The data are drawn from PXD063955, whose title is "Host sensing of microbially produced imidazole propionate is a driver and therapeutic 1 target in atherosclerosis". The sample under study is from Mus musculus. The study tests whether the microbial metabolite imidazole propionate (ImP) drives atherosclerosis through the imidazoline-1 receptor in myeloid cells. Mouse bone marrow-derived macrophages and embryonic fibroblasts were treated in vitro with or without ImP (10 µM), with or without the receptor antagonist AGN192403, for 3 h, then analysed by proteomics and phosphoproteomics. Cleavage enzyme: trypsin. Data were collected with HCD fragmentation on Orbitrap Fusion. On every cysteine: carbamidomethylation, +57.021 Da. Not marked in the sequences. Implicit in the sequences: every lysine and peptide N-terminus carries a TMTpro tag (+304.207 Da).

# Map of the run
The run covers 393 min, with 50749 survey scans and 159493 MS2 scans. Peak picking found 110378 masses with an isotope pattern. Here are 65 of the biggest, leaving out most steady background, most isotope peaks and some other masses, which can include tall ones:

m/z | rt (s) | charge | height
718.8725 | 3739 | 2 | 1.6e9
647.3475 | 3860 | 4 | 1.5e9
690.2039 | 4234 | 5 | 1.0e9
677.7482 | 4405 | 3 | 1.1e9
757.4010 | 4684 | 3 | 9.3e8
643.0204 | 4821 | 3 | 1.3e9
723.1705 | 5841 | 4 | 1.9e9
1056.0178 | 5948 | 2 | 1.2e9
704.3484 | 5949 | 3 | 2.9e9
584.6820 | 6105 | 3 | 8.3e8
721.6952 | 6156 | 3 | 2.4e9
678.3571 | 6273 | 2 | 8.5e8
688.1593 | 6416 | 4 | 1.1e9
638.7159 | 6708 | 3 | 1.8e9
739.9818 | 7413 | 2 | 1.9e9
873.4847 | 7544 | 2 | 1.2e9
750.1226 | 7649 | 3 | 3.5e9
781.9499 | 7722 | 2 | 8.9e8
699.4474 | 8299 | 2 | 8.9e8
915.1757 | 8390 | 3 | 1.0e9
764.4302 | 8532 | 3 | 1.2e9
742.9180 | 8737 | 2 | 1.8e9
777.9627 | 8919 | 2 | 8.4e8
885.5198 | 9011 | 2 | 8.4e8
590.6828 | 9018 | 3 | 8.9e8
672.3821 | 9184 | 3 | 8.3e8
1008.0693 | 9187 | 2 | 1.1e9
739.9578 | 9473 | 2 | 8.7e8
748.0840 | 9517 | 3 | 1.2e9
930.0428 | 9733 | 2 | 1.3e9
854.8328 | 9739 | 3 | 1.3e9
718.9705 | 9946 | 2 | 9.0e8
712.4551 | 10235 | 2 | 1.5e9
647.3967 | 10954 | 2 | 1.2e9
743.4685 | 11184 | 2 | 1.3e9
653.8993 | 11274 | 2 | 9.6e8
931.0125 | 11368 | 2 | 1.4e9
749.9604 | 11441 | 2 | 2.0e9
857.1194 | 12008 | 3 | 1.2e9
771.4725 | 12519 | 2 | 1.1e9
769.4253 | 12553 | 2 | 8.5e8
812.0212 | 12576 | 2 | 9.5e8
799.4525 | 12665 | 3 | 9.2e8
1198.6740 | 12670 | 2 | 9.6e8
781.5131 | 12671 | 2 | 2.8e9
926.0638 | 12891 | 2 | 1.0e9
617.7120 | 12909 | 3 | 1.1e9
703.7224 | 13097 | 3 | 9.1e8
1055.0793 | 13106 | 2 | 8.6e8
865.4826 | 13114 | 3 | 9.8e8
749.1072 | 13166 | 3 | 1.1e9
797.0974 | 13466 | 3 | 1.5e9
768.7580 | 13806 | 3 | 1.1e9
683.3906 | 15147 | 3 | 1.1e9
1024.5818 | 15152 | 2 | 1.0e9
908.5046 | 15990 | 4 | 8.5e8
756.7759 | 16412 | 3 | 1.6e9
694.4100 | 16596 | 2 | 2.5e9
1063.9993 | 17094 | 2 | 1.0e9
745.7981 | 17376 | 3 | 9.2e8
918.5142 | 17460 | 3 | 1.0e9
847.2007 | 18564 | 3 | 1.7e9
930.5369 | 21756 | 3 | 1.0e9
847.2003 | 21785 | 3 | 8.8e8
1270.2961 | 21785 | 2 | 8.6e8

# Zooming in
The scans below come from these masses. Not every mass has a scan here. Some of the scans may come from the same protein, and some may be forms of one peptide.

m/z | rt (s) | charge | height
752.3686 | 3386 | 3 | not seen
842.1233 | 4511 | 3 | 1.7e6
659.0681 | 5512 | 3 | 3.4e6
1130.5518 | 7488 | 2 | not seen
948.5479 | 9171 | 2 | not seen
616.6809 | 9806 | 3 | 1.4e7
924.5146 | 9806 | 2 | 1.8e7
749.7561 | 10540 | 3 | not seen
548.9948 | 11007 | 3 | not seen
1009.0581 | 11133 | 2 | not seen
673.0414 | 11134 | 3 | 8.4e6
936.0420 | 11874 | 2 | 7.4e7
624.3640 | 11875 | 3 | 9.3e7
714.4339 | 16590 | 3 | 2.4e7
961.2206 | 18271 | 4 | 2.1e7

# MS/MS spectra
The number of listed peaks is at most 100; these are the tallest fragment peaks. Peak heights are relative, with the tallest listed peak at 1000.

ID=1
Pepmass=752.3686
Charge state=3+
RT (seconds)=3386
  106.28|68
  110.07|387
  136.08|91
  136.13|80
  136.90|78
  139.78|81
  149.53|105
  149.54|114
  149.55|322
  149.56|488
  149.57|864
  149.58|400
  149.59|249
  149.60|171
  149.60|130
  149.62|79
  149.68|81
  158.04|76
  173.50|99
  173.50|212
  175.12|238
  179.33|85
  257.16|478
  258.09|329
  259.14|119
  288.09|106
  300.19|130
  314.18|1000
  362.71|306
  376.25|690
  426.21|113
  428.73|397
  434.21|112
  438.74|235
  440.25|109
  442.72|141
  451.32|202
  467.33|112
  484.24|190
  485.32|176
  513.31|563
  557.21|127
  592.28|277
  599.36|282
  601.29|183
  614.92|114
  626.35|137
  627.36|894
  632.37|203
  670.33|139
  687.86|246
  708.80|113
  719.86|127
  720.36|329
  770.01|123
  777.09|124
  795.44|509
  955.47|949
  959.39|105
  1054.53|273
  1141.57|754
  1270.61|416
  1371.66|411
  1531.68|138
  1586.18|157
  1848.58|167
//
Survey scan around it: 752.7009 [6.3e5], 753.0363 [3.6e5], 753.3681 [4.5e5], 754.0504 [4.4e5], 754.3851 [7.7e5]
Assignments: y1 +R 175.12, y6 632.37, y7 +Y 795.44, y8 +C 955.47, y9 +V 1054.53, y10 +S 1141.57, y11 +E 1270.61, y12 +T 1371.66, b1 +A 376.25, b2 +H 513.31, b2 2+ 257.16, b3 +N 627.36, b3 2+ 314.18, b4 2+ +P 362.71, b5 2+ +C 442.72, b8 2+ +TES 601.29, y2-NH3 259.14, b5-NH3 2+ 434.21, b6-H2O 2+ 484.24, b8-H2O 2+ 592.28, a2 485.32, a3 599.36, internal PC 258.09, Imm-H 110.07, Imm-Y 136.08
Best candidate: AHNPCTESVCYSVAVTR
Certainty: almost certain

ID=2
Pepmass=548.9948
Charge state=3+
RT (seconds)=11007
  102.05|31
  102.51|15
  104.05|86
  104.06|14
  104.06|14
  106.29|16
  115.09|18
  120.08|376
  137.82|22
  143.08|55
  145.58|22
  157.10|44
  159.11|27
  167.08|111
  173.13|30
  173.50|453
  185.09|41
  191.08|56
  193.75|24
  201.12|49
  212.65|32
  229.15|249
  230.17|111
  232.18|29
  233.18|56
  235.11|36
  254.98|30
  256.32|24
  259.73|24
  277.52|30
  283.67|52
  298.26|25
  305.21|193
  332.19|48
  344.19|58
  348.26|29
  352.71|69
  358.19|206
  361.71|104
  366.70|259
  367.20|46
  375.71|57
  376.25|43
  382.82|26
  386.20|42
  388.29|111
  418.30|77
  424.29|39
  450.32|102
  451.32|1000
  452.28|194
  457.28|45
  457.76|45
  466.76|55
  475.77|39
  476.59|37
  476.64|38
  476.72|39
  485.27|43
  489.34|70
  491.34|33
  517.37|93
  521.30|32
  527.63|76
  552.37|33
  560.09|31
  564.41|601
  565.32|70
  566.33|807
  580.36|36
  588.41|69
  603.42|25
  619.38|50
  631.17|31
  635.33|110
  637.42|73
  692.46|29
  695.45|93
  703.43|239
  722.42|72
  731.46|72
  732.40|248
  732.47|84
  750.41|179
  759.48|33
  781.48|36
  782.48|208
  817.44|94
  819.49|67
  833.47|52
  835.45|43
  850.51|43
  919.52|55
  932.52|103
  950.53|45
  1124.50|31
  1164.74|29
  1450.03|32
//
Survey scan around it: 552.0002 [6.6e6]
Assignments: y1 +K 451.32, y2 +I 564.41, y3 +M 695.45, y4 +S 782.48, b1 +F 452.28, b2 +N 566.33, b4 +PS 750.41, b6 +IS 950.53, b4-H2O 732.40, b6-H2O 932.52, a1 424.29, a4 722.42, internal PS-CO 157.10, internal PS-H2O 167.08, internal SI-CO 173.13, internal PS 185.09, internal SI 201.12, Imm-M 104.05, Imm-F 120.08, whole tag 305.21
Best candidate: FNPSISMIK
Certainty: almost certain

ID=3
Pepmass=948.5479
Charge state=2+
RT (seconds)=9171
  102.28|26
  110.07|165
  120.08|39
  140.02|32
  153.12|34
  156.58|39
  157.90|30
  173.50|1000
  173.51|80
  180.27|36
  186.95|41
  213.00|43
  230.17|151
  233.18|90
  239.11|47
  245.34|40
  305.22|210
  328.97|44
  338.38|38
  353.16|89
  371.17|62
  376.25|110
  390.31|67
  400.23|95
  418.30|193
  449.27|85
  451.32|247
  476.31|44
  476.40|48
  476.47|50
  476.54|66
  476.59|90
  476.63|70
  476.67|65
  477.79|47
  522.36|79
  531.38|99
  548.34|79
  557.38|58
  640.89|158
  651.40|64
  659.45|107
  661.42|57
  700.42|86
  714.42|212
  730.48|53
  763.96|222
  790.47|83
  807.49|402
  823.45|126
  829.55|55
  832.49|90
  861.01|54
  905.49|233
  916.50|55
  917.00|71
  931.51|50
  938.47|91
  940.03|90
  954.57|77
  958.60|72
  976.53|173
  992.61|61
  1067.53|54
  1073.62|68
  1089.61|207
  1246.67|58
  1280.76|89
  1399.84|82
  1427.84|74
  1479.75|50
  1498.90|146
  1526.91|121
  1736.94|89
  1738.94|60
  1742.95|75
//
Assignments: y1 +K 451.32, y2 +A 522.36, y5 +PST 807.49, b2 +GS 449.27, b3 +V 548.34, b4 +L 661.42, b5 +E 790.47, b6 +D 905.49, b7 +A 976.53, b8 +I 1089.61, prec-NH3 2+ 940.03, whole tag 305.22
Best candidate: GSVLEDAIPSTAK
Certainty: almost certain

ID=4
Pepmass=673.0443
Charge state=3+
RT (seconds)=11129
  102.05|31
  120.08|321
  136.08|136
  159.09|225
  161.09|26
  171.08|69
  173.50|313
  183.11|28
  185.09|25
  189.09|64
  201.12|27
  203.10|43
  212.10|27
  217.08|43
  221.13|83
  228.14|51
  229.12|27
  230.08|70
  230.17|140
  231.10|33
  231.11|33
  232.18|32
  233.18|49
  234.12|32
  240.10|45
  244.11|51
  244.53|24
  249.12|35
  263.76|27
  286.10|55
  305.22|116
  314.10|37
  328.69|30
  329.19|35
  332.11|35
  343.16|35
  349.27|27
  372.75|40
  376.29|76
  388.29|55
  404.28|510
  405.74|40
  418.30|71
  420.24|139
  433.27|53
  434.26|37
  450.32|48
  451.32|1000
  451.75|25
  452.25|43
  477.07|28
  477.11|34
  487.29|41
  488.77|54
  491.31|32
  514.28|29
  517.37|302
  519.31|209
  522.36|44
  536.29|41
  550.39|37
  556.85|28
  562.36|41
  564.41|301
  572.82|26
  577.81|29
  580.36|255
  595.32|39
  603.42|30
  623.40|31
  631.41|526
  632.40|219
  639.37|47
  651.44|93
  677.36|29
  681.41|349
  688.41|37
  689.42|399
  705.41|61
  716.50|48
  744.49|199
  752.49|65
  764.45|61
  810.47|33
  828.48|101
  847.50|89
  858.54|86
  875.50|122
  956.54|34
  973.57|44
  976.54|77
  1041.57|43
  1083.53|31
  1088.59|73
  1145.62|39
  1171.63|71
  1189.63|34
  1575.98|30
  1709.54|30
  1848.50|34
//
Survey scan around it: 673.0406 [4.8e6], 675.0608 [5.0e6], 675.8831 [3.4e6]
Assignments: y1 +K 451.32, y2 +L 564.41, y3 +S 651.44, y4 +T 752.49, y5 2+ +D 434.26, b1 +D 420.24, b2 +V 519.31, b3 +I 632.40, b4 +G 689.42, b5 +W 875.50, b6 +T 976.54, a2 491.31, a5 847.50, Imm-W 159.09, whole tag 305.22
Best candidate: DVIGWTSSDTSLK
Certainty: almost certain
Probably co-isolated: VINLNDNTFTEK, 3+, precursor 672.71. Ions: b2 517.37, y2 580.36, b3 631.41, y3 681.41, b4 744.49, y4 828.48, b5 858.54, b6 973.57

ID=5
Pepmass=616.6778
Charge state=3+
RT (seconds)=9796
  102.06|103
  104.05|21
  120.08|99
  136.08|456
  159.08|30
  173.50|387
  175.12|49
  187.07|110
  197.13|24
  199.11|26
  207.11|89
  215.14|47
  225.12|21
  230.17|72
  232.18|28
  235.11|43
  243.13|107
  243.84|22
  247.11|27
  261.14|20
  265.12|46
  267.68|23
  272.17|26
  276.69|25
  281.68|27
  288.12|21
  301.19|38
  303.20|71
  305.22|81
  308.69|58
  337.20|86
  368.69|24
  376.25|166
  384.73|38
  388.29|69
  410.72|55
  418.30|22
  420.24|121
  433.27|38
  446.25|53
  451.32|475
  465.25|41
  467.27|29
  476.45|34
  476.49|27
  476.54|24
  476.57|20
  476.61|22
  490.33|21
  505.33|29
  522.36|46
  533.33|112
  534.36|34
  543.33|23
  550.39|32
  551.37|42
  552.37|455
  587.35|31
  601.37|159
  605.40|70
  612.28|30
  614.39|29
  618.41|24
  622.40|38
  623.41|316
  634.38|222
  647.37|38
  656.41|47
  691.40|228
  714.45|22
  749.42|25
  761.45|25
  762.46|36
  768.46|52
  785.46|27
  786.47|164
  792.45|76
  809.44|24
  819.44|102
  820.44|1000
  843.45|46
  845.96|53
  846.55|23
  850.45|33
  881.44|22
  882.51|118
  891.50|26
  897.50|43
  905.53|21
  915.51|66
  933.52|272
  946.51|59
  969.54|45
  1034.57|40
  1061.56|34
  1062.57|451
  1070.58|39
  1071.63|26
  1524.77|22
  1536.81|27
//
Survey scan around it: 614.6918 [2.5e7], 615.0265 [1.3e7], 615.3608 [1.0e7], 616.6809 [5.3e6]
Assignments: y1 +K 451.32, y2 +T 552.37, y2 2+ 276.69, y3 +A 623.41, y4 +Y 786.47, y5 +E 915.51, b1 +D 420.24, b2 +I 533.33, b3 +T 634.38, b4 +G 691.40, b5 +E 820.44, b6 +L 933.52, b7 +E 1062.57, y2-H2O 534.36, y2-H2O 2+ 267.68, y3-H2O 605.40, y3-H2O 2+ 303.20, y4-H2O 768.46, y4-H2O 2+ 384.73, y5-H2O 897.50, a2 505.33, a5 792.45, a6 905.53, a7 1034.57, internal TG 159.08, internal GE 187.07, internal IT-H2O 197.13, internal YA-CO 207.11, internal IT 215.14, internal EL-H2O 225.12, internal YA 235.11, internal EL 243.13, internal TGE 288.12, Imm-E 102.06, Imm-Y 136.08, whole tag 305.22
Best candidate: DITGELEYATK
Certainty: almost certain

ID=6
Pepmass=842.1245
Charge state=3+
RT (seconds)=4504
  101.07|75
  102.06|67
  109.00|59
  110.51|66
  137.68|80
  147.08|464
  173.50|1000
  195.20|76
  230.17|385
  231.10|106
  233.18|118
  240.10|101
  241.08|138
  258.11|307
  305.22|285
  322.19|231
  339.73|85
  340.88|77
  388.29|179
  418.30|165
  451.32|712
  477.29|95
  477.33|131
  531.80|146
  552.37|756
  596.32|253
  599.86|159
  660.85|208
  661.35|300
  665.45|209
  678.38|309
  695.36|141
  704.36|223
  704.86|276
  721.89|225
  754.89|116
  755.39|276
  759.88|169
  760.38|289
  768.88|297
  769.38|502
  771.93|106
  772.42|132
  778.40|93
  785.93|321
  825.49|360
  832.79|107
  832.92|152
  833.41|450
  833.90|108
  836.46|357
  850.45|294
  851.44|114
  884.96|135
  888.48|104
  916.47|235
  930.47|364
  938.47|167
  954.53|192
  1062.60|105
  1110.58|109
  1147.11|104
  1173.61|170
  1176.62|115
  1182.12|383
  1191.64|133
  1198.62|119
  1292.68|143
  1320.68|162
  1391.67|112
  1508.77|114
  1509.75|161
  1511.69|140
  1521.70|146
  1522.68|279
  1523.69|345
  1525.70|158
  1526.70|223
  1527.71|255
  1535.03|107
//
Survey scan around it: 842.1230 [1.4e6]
Assignments: y1 +K 451.32, y2 +T 552.37, y3 +I 665.45, y4 +C 825.49, y5 +E 954.53, b1 +L 418.30, b6 2+ 678.38, b7 2+ +S 721.89, b8 2+ +Q 785.93, b9 2+ +E 850.45, b10 2+ +C 930.47, prec-NH3 3+ 836.46, Imm-Q 101.07, Imm-E 102.06, whole tag 305.22
Best candidate: LKSECESQECITK
Certainty: almost certain

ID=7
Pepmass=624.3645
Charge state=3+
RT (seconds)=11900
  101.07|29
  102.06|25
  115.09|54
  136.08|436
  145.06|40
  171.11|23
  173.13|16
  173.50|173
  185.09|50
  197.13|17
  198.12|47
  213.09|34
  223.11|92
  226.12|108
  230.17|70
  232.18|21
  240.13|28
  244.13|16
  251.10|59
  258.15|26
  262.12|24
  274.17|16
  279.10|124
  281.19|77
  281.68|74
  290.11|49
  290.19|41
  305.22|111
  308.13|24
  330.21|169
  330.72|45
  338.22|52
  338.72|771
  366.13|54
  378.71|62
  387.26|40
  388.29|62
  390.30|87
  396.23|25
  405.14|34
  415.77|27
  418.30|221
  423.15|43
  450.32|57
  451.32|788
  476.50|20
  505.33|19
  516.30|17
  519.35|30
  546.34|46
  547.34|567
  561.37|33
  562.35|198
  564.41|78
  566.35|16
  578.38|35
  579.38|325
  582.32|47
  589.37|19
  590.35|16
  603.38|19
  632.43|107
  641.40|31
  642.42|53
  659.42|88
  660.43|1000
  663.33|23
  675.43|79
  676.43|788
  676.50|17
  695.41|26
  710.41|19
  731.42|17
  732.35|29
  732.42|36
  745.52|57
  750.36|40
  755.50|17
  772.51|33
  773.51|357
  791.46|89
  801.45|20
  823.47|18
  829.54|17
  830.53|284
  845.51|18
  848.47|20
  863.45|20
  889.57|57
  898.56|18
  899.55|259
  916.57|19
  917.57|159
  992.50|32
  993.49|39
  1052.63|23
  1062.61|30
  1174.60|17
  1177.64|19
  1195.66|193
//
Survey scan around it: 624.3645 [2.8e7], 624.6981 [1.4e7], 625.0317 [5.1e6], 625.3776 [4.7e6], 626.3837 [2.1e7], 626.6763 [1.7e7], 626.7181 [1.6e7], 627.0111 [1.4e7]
Assignments: y1 +K 451.32, y2 +Q 579.38, y2 2+ 290.19, y3 +P 676.43, y3 2+ 338.72, y4 +D 791.46, y4 2+ 396.23, b1 +I 418.30, b2 +E 547.34, b3 +L 660.43, b4 +L 773.51, b5 +G 830.53, b6 +S 917.57, b8 +YD 1195.66, y2-H2O 561.37, y2-NH3 562.35, y2-NH3 2+ 281.68, y3-NH3 2+ 330.21, b3-H2O 642.42, b4-H2O 755.50, b6-H2O 899.55, b7-H2O 1062.61, b8-H2O 1177.64, a1 390.30, a2 519.35, a3 632.43, a4 745.52, a6 889.57, internal GS 145.06, internal LG 171.11, internal DP-CO 185.09, internal PQ-CO 198.12, internal DP 213.09, internal SY-CO 223.11, internal PQ 226.12, internal LGS-H2O 240.13, internal SY 251.10, internal LGS 258.15, internal YD 279.10, internal GSY-H2O 290.11, internal GSY 308.13, internal SYD 366.13, internal GSYD 423.15, Imm-Q 101.07, Imm-E 102.06, Imm-Y 136.08, whole tag 305.22
Best candidate: IELLGSYDPQK
Certainty: almost certain

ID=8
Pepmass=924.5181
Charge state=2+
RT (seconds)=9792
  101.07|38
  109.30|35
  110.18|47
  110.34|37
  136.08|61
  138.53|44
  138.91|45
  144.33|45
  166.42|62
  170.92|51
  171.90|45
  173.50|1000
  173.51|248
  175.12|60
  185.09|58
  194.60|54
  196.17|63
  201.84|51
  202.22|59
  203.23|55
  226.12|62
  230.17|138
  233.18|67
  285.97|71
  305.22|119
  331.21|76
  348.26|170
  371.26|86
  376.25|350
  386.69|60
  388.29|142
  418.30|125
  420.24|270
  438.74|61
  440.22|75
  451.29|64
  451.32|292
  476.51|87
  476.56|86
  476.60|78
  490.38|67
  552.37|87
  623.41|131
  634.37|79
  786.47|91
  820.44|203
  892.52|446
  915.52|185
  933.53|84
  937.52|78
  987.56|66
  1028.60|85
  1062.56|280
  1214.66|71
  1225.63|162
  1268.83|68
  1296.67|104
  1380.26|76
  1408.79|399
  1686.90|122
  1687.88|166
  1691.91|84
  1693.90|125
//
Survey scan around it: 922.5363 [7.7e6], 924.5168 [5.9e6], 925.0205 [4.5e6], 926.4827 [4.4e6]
Same neutral mass as scan 5, at another charge and at about the same time. Shared peaks include that scan's b5, b6, b7, y1, y2, y3, y4 and y5.
Assignments: y1 +K 451.32, y2 +T 552.37, y3 +A 623.41, y4 +Y 786.47, y5 +E 915.52, y6 +L 1028.60, y8 +GE 1214.66, b1 +D 420.24, b3 +IT 634.37, b5 +GE 820.44, b6 +L 933.53, b7 +E 1062.56, b8 +Y 1225.63, b9 +A 1296.67, Imm-Y 136.08, whole tag 305.22
Best candidate: DITGELEYATK
Certainty: almost certain

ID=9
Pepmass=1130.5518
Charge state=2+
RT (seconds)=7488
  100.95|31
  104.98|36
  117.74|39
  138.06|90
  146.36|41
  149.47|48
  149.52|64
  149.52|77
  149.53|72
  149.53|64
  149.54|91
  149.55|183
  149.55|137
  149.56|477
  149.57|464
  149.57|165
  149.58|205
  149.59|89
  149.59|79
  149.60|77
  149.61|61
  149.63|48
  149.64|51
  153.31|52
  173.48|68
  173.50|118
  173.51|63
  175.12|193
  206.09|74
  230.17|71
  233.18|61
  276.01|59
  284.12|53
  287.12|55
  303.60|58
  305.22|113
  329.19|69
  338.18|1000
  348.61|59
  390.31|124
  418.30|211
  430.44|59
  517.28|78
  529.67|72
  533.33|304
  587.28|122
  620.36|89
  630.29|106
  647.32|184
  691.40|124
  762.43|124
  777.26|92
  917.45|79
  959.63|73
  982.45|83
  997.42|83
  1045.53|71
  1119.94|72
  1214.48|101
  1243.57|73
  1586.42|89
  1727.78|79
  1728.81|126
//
Assignments: y1 +R 175.12, y2 +Y 338.18, y5 +PPD 647.32, y8 +VGN 917.45, y16 1727.78, b1 +I 418.30, b2 +D 533.33, b3 +S 620.36, b4 +A 691.40, b5 +A 762.43, y5-NH3 630.29, a1 390.31, whole tag 305.22
Best candidate: IDSAATSTYEVGNPPDYR
Certainty: almost certain

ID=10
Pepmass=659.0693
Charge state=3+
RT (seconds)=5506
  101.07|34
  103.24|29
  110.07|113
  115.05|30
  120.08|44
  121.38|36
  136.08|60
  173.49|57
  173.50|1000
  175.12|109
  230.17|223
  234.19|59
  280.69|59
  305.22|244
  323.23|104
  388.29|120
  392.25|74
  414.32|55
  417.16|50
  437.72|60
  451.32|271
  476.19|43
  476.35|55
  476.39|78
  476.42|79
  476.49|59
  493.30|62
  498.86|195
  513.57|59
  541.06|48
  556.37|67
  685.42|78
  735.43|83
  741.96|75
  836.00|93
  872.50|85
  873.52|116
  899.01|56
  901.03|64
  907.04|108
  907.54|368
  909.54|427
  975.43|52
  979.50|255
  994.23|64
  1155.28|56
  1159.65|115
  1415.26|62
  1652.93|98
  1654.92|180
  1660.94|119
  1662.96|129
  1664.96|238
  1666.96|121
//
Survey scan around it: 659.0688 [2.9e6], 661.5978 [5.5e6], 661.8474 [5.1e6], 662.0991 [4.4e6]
Assignments: y1 +K 451.32, y3 2+ +LK 498.86, y4 2+ +D 556.37, y6 2+ +EE 685.42, y7 2+ +I 741.96, b1 +S 392.25, b2 +T 493.30, b4 +IE 735.43, b6 +ED 979.50, whole tag 305.22
Best candidate: STIEEDLKK
Certainty: more likely than not
Alternative assignments: STLEEDLKK (less likely)
Mass alone cannot separate the I and L versions.

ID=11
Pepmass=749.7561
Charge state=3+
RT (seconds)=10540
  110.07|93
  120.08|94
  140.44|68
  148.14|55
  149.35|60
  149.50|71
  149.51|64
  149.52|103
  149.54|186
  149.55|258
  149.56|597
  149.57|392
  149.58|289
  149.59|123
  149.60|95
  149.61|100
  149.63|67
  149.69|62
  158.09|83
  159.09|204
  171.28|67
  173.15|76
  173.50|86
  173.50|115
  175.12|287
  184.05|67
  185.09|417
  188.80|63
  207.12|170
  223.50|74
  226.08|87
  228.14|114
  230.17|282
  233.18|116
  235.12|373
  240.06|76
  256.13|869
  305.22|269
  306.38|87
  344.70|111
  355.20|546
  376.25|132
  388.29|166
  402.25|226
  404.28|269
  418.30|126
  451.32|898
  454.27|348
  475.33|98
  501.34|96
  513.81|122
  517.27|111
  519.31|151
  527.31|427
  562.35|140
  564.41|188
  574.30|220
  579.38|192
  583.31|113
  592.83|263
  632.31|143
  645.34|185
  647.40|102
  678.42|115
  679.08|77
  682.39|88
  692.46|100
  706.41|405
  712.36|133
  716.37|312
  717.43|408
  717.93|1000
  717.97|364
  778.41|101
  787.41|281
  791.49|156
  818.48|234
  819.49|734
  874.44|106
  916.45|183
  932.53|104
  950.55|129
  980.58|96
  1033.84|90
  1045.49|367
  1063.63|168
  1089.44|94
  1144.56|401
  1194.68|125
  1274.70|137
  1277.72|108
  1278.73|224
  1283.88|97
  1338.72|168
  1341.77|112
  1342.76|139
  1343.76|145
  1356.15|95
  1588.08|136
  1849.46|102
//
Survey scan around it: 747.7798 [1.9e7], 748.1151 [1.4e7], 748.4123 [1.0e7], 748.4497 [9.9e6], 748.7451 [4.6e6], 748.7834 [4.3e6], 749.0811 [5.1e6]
Assignments: y1 +K 451.32, y2 +Q 579.38, y3 +L 692.46, y5 +EE 950.55, y6 +I 1063.63, y7 +M 1194.68, b1 +A 376.25, b2 +V 475.33, b3 +S 562.35, b5 +SG 706.41, b6 +L 819.49, b8 2+ +PH 527.31, b9 2+ +M 592.83, b12 2+ +IEE 778.41, a6 791.49, internal SGLP 355.20, Imm-H 110.07, whole tag 305.22
Best candidate: AVSSGLPHMIEELQK
Certainty: highly likely

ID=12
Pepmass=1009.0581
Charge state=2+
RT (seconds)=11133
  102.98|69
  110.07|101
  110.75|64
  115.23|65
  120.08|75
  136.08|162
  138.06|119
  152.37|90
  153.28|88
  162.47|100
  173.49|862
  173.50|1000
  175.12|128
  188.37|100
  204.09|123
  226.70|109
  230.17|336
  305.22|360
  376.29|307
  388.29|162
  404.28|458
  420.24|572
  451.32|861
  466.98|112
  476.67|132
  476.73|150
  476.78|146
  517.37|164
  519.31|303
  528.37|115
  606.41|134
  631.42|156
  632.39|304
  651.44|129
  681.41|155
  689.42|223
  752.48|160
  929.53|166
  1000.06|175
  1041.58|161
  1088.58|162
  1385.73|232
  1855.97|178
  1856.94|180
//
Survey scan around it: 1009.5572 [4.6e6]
Same neutral mass as scan 4, in a different charge state and at about the same time. Shared peaks include scan 4's b1, b2, b3, b4, y1, y3 and y4.
Assignments: y1 +K 451.32, y3 +SL 651.44, y4 +T 752.48, y7 +SSD 1041.58, y10 +GWT 1385.73, b1 +D 420.24, b2 +V 519.31, b3 +I 632.39, b4 +G 689.42, prec-H2O 2+ 1000.06, whole tag 305.22
Best candidate: DVIGWTSSDTSLK
Certainty: almost certain

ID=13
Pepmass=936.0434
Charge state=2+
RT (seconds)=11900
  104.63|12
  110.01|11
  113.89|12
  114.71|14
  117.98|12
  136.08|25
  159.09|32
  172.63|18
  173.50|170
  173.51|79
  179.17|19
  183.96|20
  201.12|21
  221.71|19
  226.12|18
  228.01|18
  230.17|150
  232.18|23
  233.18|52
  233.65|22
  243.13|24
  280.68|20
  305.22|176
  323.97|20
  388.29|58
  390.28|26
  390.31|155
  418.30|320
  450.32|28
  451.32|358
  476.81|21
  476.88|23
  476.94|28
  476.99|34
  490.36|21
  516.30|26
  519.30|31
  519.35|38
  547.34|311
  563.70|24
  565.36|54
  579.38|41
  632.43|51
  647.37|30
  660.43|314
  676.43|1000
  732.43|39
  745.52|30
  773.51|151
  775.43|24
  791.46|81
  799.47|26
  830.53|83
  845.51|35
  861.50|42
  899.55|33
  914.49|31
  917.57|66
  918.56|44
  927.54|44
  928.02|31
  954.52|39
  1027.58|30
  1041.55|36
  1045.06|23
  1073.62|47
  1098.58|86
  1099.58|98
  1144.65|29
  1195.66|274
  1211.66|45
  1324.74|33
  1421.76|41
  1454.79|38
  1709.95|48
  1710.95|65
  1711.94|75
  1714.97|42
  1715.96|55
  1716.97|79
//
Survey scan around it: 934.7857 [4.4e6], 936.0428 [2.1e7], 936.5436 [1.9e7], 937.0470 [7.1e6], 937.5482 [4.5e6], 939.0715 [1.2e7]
The same neutral mass as scan 7, in a different charge state and at about the same time. Recurring here: that scan's b4, b5, b6, b8, y1, y2, y3 and y4.
Assignments: y1 +K 451.32, y2 +Q 579.38, y3 +P 676.43, y4 +D 791.46, y5 +Y 954.52, y6 +S 1041.55, y7 +G 1098.58, y8 +L 1211.66, y9 +L 1324.74, b1 +I 418.30, b2 +E 547.34, b3 +L 660.43, b4 +L 773.51, b5 +G 830.53, b6 +S 917.57, b8 +YD 1195.66, b6-H2O 899.55, a1 390.31, a2 519.35, a3 632.43, a4 745.52, prec-NH3 2+ 927.54, internal PQ 226.12, internal EL 243.13, Imm-Y 136.08, whole tag 305.22, y7 iso1 1099.58
Best candidate: IELLGSYDPQK
Certainty: almost certain

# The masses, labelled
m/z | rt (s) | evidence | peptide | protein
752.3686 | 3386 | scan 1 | AHNPCTESVCYSVAVTR | Sipa1l1
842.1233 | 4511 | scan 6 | LKSECESQECITK | Lancl2
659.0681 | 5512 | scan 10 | STIEEDLKK (I or L uncertain) | Sipa1l1 (or a close relative)
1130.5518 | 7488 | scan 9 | IDSAATSTYEVGNPPDYR | Acp1
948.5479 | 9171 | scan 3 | GSVLEDAIPSTAK | Sipa1l1
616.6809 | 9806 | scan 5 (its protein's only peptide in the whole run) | DITGELEYATK | Pithd1 (rests on one peptide)
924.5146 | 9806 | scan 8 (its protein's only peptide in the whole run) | DITGELEYATK | Pithd1 (rests on one peptide)
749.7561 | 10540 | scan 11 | AVSSGLPHMIEELQK | Cul2
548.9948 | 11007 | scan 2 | FNPSISMIK | Cul2
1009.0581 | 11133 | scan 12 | DVIGWTSSDTSLK | Sipa1l1
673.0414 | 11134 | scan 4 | DVIGWTSSDTSLK | Sipa1l1
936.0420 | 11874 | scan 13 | IELLGSYDPQK | Acp1
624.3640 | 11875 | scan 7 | IELLGSYDPQK | Acp1
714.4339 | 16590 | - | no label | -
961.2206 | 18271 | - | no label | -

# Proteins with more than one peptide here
- Scans 1, 3, 4, 10 and 12: 4 peptides of Signal-induced proliferation-associated 1-like protein 1 (Sipa1l1, Q8C0T5). These scans cover residues 549-561, 741-757, 903-915 and 1514-1522 of its 1782 residues. 1 of the peptides could also come from a close relative.
- Scans 2 and 11: 2 peptides of Cullin-2 (Cul2, Q9D4H8). These scans cover residues 303-317 and 711-719 of its 745 residues.
- Scans 7, 9 and 13: 2 peptides of Low molecular weight phosphotyrosine protein phosphatase (Acp1, Q9D358). These scans cover residues 42-59 and 114-124 of its 158 residues.